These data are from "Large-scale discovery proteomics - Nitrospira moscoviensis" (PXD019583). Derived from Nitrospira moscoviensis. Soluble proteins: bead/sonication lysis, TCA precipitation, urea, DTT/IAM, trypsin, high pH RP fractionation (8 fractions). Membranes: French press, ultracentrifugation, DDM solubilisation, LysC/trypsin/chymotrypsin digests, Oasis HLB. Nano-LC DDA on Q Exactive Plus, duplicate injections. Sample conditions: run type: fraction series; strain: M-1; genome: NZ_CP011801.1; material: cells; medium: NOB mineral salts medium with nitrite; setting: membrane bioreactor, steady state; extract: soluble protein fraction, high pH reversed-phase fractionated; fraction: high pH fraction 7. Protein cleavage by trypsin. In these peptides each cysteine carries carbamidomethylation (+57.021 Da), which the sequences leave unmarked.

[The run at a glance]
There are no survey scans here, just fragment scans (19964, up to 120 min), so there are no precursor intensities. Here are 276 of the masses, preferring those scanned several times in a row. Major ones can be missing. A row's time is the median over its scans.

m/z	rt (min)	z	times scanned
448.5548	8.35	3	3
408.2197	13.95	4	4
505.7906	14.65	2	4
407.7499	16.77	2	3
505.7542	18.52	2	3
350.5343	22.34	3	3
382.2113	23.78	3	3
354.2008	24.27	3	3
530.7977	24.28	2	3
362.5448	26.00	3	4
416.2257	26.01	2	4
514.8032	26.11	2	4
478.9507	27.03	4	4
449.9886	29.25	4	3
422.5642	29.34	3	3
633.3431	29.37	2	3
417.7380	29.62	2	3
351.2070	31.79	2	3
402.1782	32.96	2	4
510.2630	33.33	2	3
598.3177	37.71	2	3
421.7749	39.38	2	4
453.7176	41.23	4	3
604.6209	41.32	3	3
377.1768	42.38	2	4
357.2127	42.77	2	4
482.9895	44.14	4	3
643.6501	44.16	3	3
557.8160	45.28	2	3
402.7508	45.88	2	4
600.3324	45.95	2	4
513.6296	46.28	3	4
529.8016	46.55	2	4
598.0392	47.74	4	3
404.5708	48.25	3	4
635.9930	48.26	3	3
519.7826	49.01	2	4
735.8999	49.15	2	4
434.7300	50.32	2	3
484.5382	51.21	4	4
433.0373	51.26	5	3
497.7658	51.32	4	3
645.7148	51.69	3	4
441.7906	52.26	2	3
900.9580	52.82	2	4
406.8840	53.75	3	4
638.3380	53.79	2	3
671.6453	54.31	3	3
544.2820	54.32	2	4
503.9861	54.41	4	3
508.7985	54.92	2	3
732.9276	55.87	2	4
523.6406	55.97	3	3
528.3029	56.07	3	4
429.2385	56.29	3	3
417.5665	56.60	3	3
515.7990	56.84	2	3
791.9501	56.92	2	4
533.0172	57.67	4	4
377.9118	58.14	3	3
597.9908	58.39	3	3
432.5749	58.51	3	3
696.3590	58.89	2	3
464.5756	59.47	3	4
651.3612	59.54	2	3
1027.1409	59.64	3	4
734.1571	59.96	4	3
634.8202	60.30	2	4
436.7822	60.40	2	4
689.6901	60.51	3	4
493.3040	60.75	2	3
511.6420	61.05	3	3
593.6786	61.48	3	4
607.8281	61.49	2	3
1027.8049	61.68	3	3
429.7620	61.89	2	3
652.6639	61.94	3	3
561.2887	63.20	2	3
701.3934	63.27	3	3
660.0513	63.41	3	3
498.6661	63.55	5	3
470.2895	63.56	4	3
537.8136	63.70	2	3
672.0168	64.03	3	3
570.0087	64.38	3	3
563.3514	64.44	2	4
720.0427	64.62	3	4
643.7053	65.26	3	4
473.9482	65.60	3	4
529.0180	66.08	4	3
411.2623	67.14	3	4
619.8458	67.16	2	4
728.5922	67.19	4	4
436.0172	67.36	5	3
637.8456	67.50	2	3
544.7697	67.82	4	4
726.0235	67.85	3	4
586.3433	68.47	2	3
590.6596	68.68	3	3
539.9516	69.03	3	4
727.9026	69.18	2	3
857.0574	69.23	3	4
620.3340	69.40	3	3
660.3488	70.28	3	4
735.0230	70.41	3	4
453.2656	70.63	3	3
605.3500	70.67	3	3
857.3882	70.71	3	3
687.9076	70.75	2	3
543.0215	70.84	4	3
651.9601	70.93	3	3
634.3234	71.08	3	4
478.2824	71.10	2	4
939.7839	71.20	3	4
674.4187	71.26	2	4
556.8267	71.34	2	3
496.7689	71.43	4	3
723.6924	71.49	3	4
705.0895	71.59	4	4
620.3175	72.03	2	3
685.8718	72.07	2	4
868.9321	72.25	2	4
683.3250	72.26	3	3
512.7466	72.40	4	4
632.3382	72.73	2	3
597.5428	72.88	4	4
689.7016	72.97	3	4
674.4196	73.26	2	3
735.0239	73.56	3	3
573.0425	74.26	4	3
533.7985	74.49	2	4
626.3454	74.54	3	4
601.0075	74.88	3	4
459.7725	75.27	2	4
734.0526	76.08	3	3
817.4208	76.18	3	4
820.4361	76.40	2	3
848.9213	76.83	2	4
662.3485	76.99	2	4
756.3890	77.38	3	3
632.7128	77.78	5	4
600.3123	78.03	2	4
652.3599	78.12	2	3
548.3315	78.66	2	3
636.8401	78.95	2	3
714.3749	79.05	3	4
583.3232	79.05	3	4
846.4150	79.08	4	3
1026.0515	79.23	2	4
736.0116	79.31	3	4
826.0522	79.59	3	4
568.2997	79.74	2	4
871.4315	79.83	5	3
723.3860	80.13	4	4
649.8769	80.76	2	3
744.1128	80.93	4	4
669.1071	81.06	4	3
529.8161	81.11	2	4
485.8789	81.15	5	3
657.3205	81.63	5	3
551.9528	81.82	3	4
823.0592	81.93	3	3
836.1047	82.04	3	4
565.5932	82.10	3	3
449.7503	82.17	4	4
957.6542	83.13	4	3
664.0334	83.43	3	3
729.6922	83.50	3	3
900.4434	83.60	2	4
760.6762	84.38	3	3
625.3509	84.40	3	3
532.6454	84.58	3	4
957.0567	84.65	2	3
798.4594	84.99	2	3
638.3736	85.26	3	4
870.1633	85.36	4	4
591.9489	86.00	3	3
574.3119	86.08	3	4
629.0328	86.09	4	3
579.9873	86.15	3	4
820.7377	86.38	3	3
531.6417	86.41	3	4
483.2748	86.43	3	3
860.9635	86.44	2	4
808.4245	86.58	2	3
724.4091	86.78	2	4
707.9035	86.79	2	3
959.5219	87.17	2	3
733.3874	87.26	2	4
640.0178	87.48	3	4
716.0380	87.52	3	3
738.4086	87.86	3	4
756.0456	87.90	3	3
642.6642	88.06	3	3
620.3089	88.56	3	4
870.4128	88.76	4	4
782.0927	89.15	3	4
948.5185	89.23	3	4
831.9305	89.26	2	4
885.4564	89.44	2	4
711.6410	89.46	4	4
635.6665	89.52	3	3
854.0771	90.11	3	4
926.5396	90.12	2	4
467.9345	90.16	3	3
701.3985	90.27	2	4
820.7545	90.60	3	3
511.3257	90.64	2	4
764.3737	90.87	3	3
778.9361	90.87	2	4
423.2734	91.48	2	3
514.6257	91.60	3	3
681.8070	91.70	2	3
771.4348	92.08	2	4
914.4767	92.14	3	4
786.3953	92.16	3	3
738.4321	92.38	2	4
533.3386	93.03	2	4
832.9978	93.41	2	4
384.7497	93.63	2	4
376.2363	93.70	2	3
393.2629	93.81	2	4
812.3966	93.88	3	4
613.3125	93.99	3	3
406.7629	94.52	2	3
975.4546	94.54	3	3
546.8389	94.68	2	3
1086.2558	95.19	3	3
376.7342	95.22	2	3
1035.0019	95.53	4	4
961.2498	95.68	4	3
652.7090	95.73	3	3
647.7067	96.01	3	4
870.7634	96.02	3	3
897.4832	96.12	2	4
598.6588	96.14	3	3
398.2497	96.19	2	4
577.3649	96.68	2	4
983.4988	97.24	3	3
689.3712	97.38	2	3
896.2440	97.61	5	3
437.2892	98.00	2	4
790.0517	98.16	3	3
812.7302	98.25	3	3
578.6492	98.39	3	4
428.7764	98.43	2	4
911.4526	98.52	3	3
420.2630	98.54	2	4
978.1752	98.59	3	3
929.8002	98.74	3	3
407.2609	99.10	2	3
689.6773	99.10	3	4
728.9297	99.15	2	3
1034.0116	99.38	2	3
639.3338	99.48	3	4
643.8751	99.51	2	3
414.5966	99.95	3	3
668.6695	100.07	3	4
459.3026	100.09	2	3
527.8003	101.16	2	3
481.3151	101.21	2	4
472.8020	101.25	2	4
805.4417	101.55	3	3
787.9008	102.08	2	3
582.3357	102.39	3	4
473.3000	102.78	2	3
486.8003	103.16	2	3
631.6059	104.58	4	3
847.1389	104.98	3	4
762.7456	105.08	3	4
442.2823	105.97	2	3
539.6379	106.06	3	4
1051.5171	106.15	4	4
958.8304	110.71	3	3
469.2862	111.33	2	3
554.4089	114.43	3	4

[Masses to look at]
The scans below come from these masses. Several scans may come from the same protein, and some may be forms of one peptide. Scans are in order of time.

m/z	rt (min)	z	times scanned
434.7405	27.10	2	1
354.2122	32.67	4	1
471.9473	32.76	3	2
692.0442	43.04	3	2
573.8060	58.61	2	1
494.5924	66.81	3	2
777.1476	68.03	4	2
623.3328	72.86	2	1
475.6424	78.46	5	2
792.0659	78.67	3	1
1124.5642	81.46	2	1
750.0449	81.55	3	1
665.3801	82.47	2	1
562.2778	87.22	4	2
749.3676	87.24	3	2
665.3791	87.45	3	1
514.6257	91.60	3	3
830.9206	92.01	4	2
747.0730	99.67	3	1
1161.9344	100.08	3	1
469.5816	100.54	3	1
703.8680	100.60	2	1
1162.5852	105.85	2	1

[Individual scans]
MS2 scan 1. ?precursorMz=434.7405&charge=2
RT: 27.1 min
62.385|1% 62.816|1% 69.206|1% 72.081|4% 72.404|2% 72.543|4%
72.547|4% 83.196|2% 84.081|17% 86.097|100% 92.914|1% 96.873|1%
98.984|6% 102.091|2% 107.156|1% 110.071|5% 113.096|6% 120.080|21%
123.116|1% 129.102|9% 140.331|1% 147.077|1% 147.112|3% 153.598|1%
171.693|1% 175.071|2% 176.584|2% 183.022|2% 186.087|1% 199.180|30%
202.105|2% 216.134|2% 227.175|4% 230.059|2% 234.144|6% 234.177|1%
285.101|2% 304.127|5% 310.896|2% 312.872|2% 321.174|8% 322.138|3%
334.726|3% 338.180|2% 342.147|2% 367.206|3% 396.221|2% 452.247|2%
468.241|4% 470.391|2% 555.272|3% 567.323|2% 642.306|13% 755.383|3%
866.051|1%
Proposed sequence: LLSSFSSK
ID confidence: 99%
Next best: none close
Ion assignments: 84.081 imm(K-NH3), 86.097 imm(L/I), 120.080 imm(F), 129.102 y1-H2O, 147.077 internal SS-CO, 147.112 y1, 175.071 internal SS, 199.180 a2, 216.134 y2-H2O, 227.175 b2, 234.144 y2, 304.127 internal SSF-H2O, 321.174 y3, 322.138 internal SSF, 468.241 y4, 555.272 y5, 642.306 y6, 755.383 y7

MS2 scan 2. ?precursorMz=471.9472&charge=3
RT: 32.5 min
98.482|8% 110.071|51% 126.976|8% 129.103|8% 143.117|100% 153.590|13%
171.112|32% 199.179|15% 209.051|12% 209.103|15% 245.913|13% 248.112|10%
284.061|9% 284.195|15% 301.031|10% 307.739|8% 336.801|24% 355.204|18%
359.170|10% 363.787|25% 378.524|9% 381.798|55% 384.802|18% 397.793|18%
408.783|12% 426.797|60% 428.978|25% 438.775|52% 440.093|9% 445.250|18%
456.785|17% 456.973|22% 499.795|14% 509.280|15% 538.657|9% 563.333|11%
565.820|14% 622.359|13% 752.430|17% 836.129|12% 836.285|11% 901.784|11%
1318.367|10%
Proposed sequence: AVLLGAHAVLNHAK
ID confidence: 90%
Next best: none close
Ion assignments: 110.071 imm(H), 129.103 y1-H2O, 143.117 a2, 171.112 b2, 284.195 b3, 355.204 y3, 445.250 y8 2+, 509.280 y10 2+, 565.820 y11 2+, 622.359 y12 2+, 752.430 y7

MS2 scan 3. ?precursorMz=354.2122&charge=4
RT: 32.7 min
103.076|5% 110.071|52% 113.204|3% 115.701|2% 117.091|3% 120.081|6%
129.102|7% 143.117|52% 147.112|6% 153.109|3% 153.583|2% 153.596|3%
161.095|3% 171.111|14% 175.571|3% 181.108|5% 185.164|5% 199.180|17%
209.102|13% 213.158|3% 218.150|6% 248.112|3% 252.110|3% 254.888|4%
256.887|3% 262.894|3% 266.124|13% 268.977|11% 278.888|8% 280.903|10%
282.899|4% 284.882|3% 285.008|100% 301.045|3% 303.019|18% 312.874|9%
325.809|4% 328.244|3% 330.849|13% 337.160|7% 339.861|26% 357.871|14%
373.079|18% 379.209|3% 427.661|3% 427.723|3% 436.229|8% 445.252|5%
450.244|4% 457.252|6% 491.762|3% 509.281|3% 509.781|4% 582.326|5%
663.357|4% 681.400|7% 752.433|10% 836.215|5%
The same neutral mass as scan 2, at another charge and at about the same time. The peaks in common include that scan's b2, y7, y8 2+ and y10 2+.
Proposed sequence: AVLLGAHAVLNHAK
ID confidence: 99%
Next best: none close
Ion assignments: 110.071 imm(H), 129.102 y1-H2O, 143.117 a2, 147.112 y1, 171.111 b2, 218.150 y2, 266.124 internal GAH, 337.160 internal GAHA, 339.861 y10 3+, 379.209 internal LGAH, 436.229 internal LNHA, 445.252 y8 2+, 509.281 y10 2+, 509.781 y10 2+ 13C, 582.326 y5, 681.400 y6, 752.433 y7

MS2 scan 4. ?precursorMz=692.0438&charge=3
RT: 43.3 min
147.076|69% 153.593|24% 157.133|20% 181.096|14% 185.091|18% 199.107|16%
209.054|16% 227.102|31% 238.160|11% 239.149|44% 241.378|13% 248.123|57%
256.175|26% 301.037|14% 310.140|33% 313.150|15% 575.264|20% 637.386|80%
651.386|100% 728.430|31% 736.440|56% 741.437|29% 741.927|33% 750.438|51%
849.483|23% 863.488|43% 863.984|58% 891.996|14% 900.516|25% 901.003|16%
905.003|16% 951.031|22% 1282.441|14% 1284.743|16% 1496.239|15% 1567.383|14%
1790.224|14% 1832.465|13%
Proposed sequence: VRPIRPPSTTPVPTPETTQ
ID confidence: 90%
Next best: none close
Ion assignments: 147.076 y1, 181.096 internal TP-H2O, 185.091 internal PS, 199.107 internal TP, 227.102 internal PE, 239.149 b2-NH3, 248.123 y2, 256.175 b2, 575.264 y5, 651.386 b12 2+, 741.437 b14-H2O 2+, 741.927 b14-NH3 2+, 750.438 b14 2+, 863.488 b16 2+, 863.984 b16 2+ 13C, 905.003 b17-H2O 2+, 1284.743 b12-NH3

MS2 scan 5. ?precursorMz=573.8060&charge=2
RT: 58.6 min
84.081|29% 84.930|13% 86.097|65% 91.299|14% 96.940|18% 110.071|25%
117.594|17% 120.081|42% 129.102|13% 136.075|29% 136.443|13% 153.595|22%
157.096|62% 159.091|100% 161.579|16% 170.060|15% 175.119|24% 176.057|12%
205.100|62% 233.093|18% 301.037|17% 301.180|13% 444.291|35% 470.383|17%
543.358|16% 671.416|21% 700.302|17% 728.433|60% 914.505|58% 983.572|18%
Proposed sequence: TMWGQVGVIR
ID confidence: 99%
Next best: none close
Ion assignments: 86.097 imm(L/I), 129.102 internal VG-CO, 157.096 internal VG, 159.091 imm(W), 175.119 y1, 205.100 a2, 233.093 b2, 444.291 y4, 543.358 y5, 671.416 y6, 728.433 y7, 914.505 y8

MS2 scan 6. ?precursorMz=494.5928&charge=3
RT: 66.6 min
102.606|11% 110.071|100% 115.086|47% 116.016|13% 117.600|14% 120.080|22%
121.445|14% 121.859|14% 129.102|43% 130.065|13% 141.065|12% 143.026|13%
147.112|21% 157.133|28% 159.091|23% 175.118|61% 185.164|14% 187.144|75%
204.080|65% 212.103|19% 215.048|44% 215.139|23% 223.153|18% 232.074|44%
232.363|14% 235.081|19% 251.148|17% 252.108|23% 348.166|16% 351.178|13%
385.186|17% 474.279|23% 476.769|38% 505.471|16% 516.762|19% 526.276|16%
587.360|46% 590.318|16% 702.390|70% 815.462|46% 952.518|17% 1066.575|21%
Proposed sequence: ACALNHLDIWIR
ID confidence: 99%
Next best: none close
Ion assignments: 110.071 imm(H), 159.091 imm(W), 175.118 y1, 204.080 a2, 223.153 internal HL-CO, 232.074 b2, 251.148 internal HL, 252.108 internal NH, 474.279 y3, 476.769 y7 2+, 587.360 y4, 702.390 y5, 815.462 y6, 952.518 y7, 1066.575 y8

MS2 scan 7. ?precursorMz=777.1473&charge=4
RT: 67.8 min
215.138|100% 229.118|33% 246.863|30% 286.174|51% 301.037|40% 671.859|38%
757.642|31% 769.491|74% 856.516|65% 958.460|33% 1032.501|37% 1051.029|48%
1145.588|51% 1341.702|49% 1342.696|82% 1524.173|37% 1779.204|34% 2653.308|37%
Proposed sequence: TLAALDTYQATHAAPTHPVLYGMLQAHGR at M+1
ID confidence: 60%
Next best: none close
Ion assignments: 215.138 b2, 286.174 b3, 1032.501 y9, 1145.588 y10, 1341.702 y12, 1342.696 y12 13C

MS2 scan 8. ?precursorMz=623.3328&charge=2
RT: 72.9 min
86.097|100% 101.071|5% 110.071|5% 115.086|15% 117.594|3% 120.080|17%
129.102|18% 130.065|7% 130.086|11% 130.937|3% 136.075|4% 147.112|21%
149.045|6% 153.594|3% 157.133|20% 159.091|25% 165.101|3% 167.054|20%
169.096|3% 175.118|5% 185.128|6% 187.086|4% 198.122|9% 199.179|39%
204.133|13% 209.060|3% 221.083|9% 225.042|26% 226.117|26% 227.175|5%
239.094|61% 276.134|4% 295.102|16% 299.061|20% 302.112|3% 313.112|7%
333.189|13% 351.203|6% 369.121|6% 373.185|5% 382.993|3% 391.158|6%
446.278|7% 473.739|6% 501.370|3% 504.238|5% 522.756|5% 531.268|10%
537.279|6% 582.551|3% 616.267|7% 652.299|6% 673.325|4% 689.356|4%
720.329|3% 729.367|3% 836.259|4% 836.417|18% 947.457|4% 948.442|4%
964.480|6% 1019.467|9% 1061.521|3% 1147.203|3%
Proposed sequence: LAPQFQDLWK
ID confidence: 99%
Next best: none close
Ion assignments: 86.097 imm(L/I), 101.071 imm(Q), 120.080 imm(F), 129.102 y1-H2O, 130.086 y1-NH3, 147.112 y1, 157.133 a2, 159.091 imm(W), 185.128 b2, 333.189 y2, 373.185 internal PQF, 391.158 internal FQD, 446.278 y3, 473.739 y7-H2O 2+, 504.238 internal FQDL, 522.756 y8-NH3 2+, 531.268 y8 2+, 616.267 internal PQFQD, 689.356 y5, 836.417 y6, 947.457 y7-NH3, 964.480 y7, 1061.521 y8

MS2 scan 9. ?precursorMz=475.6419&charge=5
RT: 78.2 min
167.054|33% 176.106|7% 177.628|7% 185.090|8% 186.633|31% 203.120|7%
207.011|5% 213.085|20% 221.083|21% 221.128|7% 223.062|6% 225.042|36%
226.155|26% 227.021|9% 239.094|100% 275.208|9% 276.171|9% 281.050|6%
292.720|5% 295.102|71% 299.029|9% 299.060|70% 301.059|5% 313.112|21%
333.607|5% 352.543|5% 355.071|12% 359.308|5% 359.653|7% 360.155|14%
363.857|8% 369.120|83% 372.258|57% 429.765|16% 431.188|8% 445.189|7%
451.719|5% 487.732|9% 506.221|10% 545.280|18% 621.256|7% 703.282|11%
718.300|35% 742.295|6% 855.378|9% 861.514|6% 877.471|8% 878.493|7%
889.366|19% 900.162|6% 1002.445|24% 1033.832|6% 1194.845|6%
Proposed sequence: FTDMHAWIVALPDFKDDPKK
ID confidence: 90%
Next best: none close
Ion assignments: 186.633 y3 2+, 221.128 a2, 275.208 y2, 360.155 internal PDF, 363.857 y9 3+, 372.258 y3, 445.189 b7 2+, 506.221 internal DFKD, 545.280 y9 2+, 703.282 b6, 718.300 internal PDFKDD, 877.471 y7, 889.366 b7, 1002.445 b8

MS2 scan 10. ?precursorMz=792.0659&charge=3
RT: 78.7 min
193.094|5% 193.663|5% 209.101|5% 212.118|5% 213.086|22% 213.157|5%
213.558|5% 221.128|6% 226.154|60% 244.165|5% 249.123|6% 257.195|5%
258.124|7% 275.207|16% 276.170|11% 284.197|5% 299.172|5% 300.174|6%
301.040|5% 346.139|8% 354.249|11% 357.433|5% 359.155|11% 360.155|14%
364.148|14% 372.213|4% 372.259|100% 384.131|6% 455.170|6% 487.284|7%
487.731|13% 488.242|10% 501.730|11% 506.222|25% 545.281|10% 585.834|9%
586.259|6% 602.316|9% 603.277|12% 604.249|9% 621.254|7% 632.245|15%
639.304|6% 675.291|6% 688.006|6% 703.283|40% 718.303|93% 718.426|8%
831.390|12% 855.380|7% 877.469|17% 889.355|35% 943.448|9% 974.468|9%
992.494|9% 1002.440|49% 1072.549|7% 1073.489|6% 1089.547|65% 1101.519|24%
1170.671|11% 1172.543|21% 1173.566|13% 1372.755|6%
Same neutral mass as scan 9, in a different charge state and at about the same time. Recurring here: that scan's b6, b7, b8, y2, y3, y7 and y9 2+.
Proposed sequence: FTDMHAWIVALPDFKDDPKK
ID confidence: 99%
Next best: none close
Ion assignments: 209.101 internal HA, 213.086 internal PD, 213.157 internal IV, 221.128 a2, 226.154 internal PK, 249.123 b2, 257.195 y2-H2O, 258.124 internal AW, 275.207 y2, 276.170 internal FK, 284.197 internal IVA, 346.139 b3-H2O, 354.249 y3-H2O, 359.155 internal KDD, 360.155 internal PDF, 364.148 b3, 372.259 y3, 384.131 internal DMH, 455.170 internal DMHA, 487.284 y4, 488.242 y8-NH3 2+, 501.730 b8 2+, 506.222 internal DFKD, 545.281 y9 2+, 602.316 y5, 603.277 internal PDFKD, 604.249 a5, 632.245 b5, 675.291 a6, 703.283 b6, 718.303 internal PDFKDD, 877.469 y7, 889.355 b7, 992.494 y8, 1002.440 b8, 1072.549 y9-NH3, 1089.547 y9, 1101.519 b9, 1172.543 b10, 1372.755 y12

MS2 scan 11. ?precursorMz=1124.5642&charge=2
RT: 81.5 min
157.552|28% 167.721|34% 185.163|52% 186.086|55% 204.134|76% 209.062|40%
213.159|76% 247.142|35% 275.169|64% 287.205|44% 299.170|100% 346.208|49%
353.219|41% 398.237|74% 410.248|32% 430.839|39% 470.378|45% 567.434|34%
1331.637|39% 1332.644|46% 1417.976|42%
Proposed sequence: VLGQVFLCPCHLSIYDAAGK
ID confidence: 90%
Next best: none close
Ion assignments: 185.163 a2, 186.086 internal GQ, 204.134 y2, 213.159 b2, 247.142 internal VF, 275.169 y3, 299.170 internal LGQ, 346.208 y4, 398.237 b4, 1331.637 y12, 1332.644 y12 13C

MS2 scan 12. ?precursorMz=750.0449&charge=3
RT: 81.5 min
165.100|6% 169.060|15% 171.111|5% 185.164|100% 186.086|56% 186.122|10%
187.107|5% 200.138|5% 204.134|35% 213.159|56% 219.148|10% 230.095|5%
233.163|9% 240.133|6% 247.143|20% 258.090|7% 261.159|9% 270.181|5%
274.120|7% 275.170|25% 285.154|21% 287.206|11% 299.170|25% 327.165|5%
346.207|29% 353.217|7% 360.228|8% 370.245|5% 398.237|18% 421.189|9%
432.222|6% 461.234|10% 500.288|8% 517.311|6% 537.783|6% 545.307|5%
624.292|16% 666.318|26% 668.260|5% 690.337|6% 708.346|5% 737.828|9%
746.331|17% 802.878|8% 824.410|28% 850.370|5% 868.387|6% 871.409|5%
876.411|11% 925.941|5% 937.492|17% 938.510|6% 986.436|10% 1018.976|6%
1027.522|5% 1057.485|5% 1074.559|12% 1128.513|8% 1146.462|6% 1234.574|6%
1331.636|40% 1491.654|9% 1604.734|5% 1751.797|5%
The same neutral mass as scan 11, at another charge and at about the same time. Recurring here: that scan's b2, b4, y2, y3, y4 and y12.
Proposed sequence: VLGQVFLCPCHLSIYDAAGK
ID confidence: 99%
Next best: none close
Ion assignments: 171.111 internal LG, 185.164 a2, 186.086 internal GQ, 186.122 y2-H2O, 187.107 y2-NH3, 204.134 y2, 213.159 b2, 219.148 internal VF-CO, 230.095 internal CP-CO, 233.163 internal FL-CO, 247.143 internal VF, 258.090 internal CP, 261.159 internal FL, 270.181 b3, 274.120 internal LC, 275.170 y3, 285.154 internal GQV, 299.170 internal LGQ, 346.207 y4, 360.228 internal VFL, 370.245 a4, 398.237 b4, 421.189 internal FLC, 432.222 internal GQVF, 461.234 y5, 537.783 y10 2+, 624.292 y6, 666.318 y12 2+, 708.346 internal PCHLSI, 737.828 y13-NH3 2+, 746.331 y13 2+, 802.878 y14 2+, 824.410 y8, 876.411 y15 2+, 925.941 y16 2+, 937.492 y9, 1074.559 y10, 1234.574 y11, 1331.636 y12, 1491.654 y13, 1604.734 y14, 1751.797 y15

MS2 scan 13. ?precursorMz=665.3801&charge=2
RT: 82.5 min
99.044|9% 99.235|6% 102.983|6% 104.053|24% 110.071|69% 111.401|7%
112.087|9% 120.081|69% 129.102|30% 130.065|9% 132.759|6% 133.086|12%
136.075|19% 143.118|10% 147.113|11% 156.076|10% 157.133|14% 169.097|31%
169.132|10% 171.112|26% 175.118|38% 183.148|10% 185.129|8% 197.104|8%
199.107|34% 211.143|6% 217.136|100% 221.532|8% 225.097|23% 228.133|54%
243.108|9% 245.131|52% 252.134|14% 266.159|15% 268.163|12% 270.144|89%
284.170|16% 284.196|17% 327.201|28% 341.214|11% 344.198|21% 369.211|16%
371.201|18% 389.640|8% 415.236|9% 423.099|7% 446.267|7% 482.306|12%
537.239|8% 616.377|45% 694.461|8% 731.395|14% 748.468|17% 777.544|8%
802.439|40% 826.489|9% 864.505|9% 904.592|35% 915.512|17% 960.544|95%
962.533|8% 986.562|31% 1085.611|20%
Proposed sequence: MIVAIADGLSALR
ID confidence: 99%
Next best: none close
Ion assignments: 104.053 imm(M), 112.087 imm(R-NH3), 175.118 y1, 217.136 a2, 245.131 b2, 284.196 internal IVA, 344.198 b3, 415.236 b4, 446.267 y4, 616.377 y6, 731.395 y7, 802.439 y8, 915.512 y9, 986.562 y10, 1085.611 y11

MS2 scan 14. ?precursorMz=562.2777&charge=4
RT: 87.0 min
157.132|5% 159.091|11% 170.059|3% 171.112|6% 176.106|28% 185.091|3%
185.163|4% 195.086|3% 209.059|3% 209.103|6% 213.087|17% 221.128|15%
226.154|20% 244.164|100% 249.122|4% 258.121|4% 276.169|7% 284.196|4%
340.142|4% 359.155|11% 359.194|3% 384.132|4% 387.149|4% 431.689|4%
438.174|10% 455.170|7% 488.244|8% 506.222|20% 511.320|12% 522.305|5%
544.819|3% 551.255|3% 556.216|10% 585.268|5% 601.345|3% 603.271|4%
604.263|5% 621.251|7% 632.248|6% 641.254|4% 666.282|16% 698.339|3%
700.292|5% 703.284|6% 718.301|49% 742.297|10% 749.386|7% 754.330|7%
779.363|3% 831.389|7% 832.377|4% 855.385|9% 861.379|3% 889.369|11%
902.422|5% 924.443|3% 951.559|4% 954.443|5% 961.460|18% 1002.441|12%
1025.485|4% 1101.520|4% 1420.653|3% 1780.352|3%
Relative to scan 9, the neutral mass is about 128.09 Da lighter. Recurring here: scan 9's b6, b7 and b8. Moved by the same mass: that scan's y3 to 244.164 (y2 here), y7 to 749.386 (y6 here).
Proposed sequence: FTDMHAWIVALPDFKDDPK
ID confidence: 99%
Next best: none close
Ion assignments: 159.091 imm(W), 221.128 a2, 226.154 y2-H2O, 244.164 y2, 249.122 b2, 284.196 internal IVA, 340.142 internal MHA, 359.155 internal KDD, 359.194 y3, 384.132 internal DMH, 455.170 internal DMHA, 506.222 internal DFKD, 551.255 b9 2+, 603.271 internal PDFKD, 632.248 b5, 703.284 b6, 718.301 internal PDFKDD, 749.386 y6, 889.369 b7, 961.460 y8, 1002.441 b8, 1101.520 b9

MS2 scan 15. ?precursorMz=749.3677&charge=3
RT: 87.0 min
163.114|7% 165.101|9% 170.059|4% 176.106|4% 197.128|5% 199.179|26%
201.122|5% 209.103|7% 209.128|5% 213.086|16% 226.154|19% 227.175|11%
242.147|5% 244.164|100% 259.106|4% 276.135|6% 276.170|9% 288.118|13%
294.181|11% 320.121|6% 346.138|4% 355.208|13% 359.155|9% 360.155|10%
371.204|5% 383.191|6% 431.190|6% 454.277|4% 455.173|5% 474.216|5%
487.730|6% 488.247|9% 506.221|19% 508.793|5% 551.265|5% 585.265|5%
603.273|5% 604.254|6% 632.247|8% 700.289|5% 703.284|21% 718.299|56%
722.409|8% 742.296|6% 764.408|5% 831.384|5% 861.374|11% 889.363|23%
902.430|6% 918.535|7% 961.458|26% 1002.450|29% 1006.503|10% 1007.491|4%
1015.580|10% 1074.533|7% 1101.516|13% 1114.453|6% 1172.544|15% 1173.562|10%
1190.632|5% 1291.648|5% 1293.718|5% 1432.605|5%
Same neutral mass as scan 14, in a different charge state and at about the same time. Recurring here: scan 14's b5, b6, b7, b8, b9, b9 2+, y2 and y8.
Proposed sequence: FTDMHAWIVALPDFKDDPK
ID confidence: 99%
Next best: none close
Ion assignments: 226.154 y2-H2O, 244.164 y2, 346.138 b3-H2O, 359.155 internal KDD, 360.155 internal PDF, 371.204 internal AWI, 474.216 y4, 488.247 internal PDFK, 506.221 internal DFKD, 551.265 b9 2+, 603.273 internal PDFKD, 604.254 a5, 632.247 b5, 703.284 b6, 718.299 internal PDFKDD, 889.363 b7, 961.458 y8, 1002.450 b8, 1074.533 y9, 1101.516 b9, 1172.544 b10

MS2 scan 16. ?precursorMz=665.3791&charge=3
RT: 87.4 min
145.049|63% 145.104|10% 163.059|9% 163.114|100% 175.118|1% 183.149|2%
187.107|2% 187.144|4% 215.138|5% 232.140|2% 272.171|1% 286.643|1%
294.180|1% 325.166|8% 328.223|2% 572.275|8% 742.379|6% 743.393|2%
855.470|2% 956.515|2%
Proposed sequence: TLIIATGASPITLGLPNEGR
ID confidence: 90%
Next best: none close
Ion assignments: 175.118 y1, 187.144 a2, 215.138 b2, 232.140 y2, 286.643 y5 2+, 328.223 b3, 572.275 y5, 742.379 y7, 855.470 y8, 956.515 y9

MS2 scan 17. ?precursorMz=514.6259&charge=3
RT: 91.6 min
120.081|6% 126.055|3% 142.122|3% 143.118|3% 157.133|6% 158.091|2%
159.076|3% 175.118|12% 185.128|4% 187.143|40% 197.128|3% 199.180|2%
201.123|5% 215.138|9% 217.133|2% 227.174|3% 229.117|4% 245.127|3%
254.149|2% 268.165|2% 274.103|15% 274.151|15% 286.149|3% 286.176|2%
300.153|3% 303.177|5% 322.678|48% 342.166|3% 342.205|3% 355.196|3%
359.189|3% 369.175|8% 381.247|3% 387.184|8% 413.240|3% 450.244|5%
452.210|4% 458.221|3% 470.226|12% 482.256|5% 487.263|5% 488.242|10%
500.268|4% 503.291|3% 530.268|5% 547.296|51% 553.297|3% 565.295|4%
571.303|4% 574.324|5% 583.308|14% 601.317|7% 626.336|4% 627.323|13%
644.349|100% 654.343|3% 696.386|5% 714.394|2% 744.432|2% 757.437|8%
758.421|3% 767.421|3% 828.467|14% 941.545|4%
Proposed sequence: TLSADLLALPPFQR
ID confidence: 98%
Next best: none close
Ion assignments: 120.081 imm(F), 157.133 internal LA-CO, 158.091 y1-NH3, 159.076 internal SA, 175.118 y1, 185.128 internal LA, 187.143 a2, 197.128 b2-H2O, 199.180 internal LL-CO, 201.123 internal LS, 215.138 b2, 217.133 internal PF-CO, 227.174 internal LL, 229.117 internal DL, 245.127 internal PF, 274.103 internal SAD, 274.151 y4 2+, 286.149 y2-NH3, 300.153 internal ADL, 303.177 y2, 322.678 y5 2+, 355.196 b4-H2O, 387.184 internal LSAD, 413.240 internal ADLL, 450.244 y3, 470.226 b5-H2O, 530.268 y4-NH3, 547.296 y4, 583.308 b6-H2O, 601.317 b6, 627.323 y5-NH3, 644.349 y5, 696.386 b7-H2O, 714.394 b7, 757.437 y6, 767.421 b8-H2O, 828.467 y7, 941.545 y8

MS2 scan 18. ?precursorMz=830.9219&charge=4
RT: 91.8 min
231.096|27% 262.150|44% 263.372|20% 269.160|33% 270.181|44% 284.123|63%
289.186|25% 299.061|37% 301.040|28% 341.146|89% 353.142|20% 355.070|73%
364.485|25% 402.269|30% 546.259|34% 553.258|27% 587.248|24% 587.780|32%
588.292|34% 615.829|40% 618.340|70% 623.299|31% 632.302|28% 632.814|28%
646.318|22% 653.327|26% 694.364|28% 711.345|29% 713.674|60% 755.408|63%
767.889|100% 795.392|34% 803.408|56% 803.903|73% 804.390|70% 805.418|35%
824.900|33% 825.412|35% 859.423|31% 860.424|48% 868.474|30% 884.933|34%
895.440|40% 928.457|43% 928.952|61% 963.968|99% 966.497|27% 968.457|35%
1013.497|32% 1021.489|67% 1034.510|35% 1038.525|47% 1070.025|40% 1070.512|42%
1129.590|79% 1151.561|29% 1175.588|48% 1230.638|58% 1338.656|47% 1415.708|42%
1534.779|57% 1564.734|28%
Proposed sequence: APGADGADVTIHGTITELSVNATGGFLHTDLAAK
ID confidence: 90%
Next best: none close
Ion assignments: 289.186 y3, 341.146 internal PGAD, 402.269 y4, 553.258 b12 2+, 615.829 y12 2+, 618.340 y6, 623.299 b14-H2O 2+, 632.302 b14 2+, 755.408 y7, 803.903 b17 2+, 860.424 b18 2+, 868.474 y8, 968.457 b11, 1129.590 y11, 1230.638 y12, 1415.708 y14

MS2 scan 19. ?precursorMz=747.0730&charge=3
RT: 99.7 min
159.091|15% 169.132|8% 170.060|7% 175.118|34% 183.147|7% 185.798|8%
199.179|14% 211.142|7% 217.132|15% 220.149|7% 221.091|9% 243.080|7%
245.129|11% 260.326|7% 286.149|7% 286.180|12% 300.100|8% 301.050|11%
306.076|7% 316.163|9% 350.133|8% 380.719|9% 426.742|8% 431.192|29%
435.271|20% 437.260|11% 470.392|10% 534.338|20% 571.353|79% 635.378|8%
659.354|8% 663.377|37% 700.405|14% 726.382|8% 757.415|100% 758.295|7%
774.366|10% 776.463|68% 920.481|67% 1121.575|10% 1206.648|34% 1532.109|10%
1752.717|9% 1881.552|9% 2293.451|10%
Proposed sequence: LAIHVELPFADLYGEPVSIR
ID confidence: 99%
Next best: none close
Ion assignments: 175.118 y1, 183.147 internal LP-CO, 211.142 internal LP, 217.132 internal PF-CO, 221.091 internal YG, 245.129 internal PF, 286.180 y5 2+, 316.163 internal PFA, 350.133 internal YGE, 431.192 internal PFAD, 435.271 b4, 437.260 b8 2+, 534.338 b5, 571.353 y5, 663.377 b6, 700.405 y6, 757.415 y7, 776.463 b7, 920.481 y8, 1206.648 b11

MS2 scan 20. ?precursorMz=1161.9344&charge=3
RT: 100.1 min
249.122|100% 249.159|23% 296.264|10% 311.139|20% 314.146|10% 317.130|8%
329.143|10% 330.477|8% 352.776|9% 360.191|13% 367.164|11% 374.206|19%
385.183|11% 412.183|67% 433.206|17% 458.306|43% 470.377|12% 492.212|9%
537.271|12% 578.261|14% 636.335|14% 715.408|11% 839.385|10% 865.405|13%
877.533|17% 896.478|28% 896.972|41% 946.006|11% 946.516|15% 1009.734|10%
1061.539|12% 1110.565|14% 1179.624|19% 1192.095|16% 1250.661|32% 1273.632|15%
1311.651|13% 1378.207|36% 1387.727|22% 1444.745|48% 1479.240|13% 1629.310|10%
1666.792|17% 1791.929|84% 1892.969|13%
Proposed sequence: TFYITTPIYYVNDVPHIGHAYTTVAADVLAR at M+2
ID confidence: 50%
Next best: TFYITTPIYYVN[+0.9840]DVPHIGHAYTTVAADVLAR at M+1 (40%)
Ion assignments, taking the likeliest candidate: 249.122 b2, 311.139 internal FY, 329.143 internal VND, 374.206 internal PIY, 412.183 b3, 458.306 y4, 537.271 internal PIYY, 636.335 internal PIYYV, 715.408 y7, 896.478 y17 2+, 896.972 y17 2+ 13C, 946.006 y18 2+, 946.516 y18 2+ 13C, 1179.624 y11, 1250.661 y12, 1378.207 y25 2+, 1387.727 y13, 1444.745 y14, 1479.240 y27 2+, 1791.929 y17

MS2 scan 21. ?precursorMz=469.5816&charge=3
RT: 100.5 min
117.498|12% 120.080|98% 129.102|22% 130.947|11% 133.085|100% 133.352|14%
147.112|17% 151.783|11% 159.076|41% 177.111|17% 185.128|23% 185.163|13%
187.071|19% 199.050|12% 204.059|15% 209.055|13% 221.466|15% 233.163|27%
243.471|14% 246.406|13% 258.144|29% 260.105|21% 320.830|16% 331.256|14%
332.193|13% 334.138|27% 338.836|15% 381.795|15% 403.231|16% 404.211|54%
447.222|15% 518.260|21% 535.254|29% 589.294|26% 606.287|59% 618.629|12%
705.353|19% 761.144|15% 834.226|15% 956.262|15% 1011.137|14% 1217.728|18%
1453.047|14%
Proposed sequence: DAFIAALVAMGAEK
ID confidence: 99%
Next best: none close
Ion assignments: 120.080 imm(F), 129.102 y1-H2O, 147.112 y1, 159.076 a2, 185.128 internal IA, 187.071 b2, 258.144 y2-H2O, 260.105 internal AMG, 332.193 internal AFI, 334.138 b3, 403.231 internal AFIA, 404.211 y4, 447.222 b4, 518.260 b5, 535.254 y5, 589.294 b6, 606.287 y6, 705.353 y7

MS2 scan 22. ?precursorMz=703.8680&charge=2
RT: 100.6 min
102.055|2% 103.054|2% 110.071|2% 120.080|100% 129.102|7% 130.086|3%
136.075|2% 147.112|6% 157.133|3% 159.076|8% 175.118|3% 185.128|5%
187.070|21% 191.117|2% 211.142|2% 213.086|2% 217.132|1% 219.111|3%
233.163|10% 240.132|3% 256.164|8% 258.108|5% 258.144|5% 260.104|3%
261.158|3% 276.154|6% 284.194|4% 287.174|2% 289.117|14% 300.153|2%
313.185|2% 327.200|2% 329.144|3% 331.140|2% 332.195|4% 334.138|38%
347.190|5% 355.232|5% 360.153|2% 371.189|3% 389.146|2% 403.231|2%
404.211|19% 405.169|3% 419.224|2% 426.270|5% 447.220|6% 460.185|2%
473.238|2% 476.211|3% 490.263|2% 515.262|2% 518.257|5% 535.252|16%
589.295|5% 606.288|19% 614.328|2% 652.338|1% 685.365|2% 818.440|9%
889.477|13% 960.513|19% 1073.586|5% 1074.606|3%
Same neutral mass as scan 21, in a different charge state and at about the same time. Recurring here: that scan's b3, b4, b5, b6, y1, y4, y5 and y6.
Proposed sequence: DAFIAALVAMGAEK
ID confidence: 99%
Next best: none close
Ion assignments: 102.055 imm(E), 120.080 imm(F), 129.102 y1-H2O, 130.086 y1-NH3, 147.112 y1, 157.133 internal IA-CO, 159.076 a2, 185.128 internal IA, 187.070 b2, 191.117 internal AF-CO, 219.111 internal AF, 233.163 internal FI-CO, 256.164 internal IAA, 258.108 internal GAE, 258.144 y2-H2O, 260.104 internal AMG, 261.158 internal FI, 276.154 y2, 284.194 internal ALV, 331.140 internal AMGA, 332.195 internal AFI, 334.138 b3, 347.190 y3, 355.232 internal AALV, 389.146 internal MGAE, 403.231 internal AFIA, 404.211 y4, 419.224 a4, 447.220 b4, 490.263 a5, 518.257 b5, 535.252 y5, 589.295 b6, 606.288 y6, 818.440 y8, 889.477 y9, 960.513 y10, 1073.586 y11

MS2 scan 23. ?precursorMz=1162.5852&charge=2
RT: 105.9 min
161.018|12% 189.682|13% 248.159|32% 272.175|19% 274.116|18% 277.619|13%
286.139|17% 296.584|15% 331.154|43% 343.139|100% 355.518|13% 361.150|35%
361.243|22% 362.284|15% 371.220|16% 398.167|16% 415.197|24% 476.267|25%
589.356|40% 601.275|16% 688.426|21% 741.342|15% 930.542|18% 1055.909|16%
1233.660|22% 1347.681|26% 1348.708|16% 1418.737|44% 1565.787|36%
Proposed sequence: SSWIDGLFANSTDELVLDLTK
ID confidence: 99%
Next best: none close
Ion assignments: 248.159 y2, 274.116 internal SW, 286.139 internal IDG, 343.139 b3-H2O, 361.150 b3, 361.243 y3, 415.197 internal WID, 476.267 y4, 589.356 y5, 688.426 y6, 930.542 y8, 1233.660 y11, 1347.681 y12, 1418.737 y13, 1565.787 y14

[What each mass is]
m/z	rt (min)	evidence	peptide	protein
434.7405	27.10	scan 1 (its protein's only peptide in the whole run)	LLSSFSSK	Putative regulatory protein FmdB zinc ribbon domain-containing protein (A0A0K2G9B5) (rests on one peptide)
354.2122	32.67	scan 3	AVLLGAHAVLNHAK	Putative NAD-dependent alcohol dehydrogenase (A0A0K2GB28)
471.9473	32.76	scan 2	AVLLGAHAVLNHAK	Putative NAD-dependent alcohol dehydrogenase (A0A0K2GB28)
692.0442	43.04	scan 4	VRPIRPPSTTPVPTPETTQ	Outer membrane lipoprotein BamD-like domain-containing protein (A0A0K2GDF4)
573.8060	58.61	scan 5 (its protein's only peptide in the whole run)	TMWGQVGVIR	nadB (rests on one peptide)
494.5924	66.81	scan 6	ACALNHLDIWIR	Putative NAD-dependent alcohol dehydrogenase (A0A0K2GB28)
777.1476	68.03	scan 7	TLAALDTYQATHAAPTHPVLYGMLQAHGR at M+1 (uncertain)	histidine kinase (A0A0K2GAI2), if the peptide is right
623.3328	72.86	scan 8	LAPQFQDLWK	metG
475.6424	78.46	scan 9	FTDMHAWIVALPDFKDDPKK	iscX
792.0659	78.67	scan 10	FTDMHAWIVALPDFKDDPKK	iscX
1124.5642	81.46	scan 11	VLGQVFLCPCHLSIYDAAGK	Putative Quinol-cytochrome c reductase, FeS subunit, modulated with PRC-barrel (Modular protein) (A0A0K2G8A8)
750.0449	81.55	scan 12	VLGQVFLCPCHLSIYDAAGK	Putative Quinol-cytochrome c reductase, FeS subunit, modulated with PRC-barrel (Modular protein) (A0A0K2G8A8)
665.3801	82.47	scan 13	MIVAIADGLSALR	histidine kinase (A0A0K2GAI2)
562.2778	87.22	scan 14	FTDMHAWIVALPDFKDDPK	iscX
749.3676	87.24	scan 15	FTDMHAWIVALPDFKDDPK	iscX
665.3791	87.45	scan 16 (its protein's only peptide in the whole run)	TLIIATGASPITLGLPNEGR	trxB (rests on one peptide)
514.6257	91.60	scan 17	TLSADLLALPPFQR	Putative Quinol-cytochrome c reductase, FeS subunit, modulated with PRC-barrel (Modular protein) (A0A0K2G8A8)
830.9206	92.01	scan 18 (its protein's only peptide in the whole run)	APGADGADVTIHGTITELSVNATGGFLHTDLAAK	Lipoprotein (A0A0K2GHT1) (rests on one peptide)
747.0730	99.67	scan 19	LAIHVELPFADLYGEPVSIR	histidine kinase (A0A0K2GAI2)
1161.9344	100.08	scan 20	TFYITTPIYYVNDVPHIGHAYTTVAADVLAR at M+2 (uncertain)	metG
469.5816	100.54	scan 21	DAFIAALVAMGAEK	Sulfatase-modifying factor enzyme-like domain-containing protein (A0A0K2G7I8)
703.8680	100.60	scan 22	DAFIAALVAMGAEK	Sulfatase-modifying factor enzyme-like domain-containing protein (A0A0K2G7I8)
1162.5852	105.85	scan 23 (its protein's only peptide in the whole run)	SSWIDGLFANSTDELVLDLTK	Lipoprotein (A0A0K2GAC5) (rests on one peptide)

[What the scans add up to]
- Scans 2, 3 and 6: 2 peptides of Putative NAD-dependent alcohol dehydrogenase (NITMOv2_1733, A0A0K2GB28). These scans cover residues 36-47 and 207-220 of its 342 residues.
- Scans 8 and 20: 2 peptides of Methionine--tRNA ligase (metG, A0A0K2GGT8). These scans cover residues 6-36 and 76-85 of its 662 residues.
- Scans 9, 10, 14 and 15: 2 peptides of Iron-sulfur cluster assembly protein IscX (iscX, A0A0K2GIC7). These scans cover residues 29-48 of its 70 residues.
- Scans 11, 12 and 17: 2 peptides of Putative Quinol-cytochrome c reductase, FeS subunit, modulated with PRC-barrel (Modular protein) (NITMOv2_0734, A0A0K2G8A8). These scans cover residues 65-78 and 252-271 of its 312 residues.
- Scans 13 and 19: 2 peptides of histidine kinase (NITMOv2_1523, A0A0K2GAI2). These scans cover residues 135-147 and 388-407 of its 512 residues. Scan 7 may belong here too.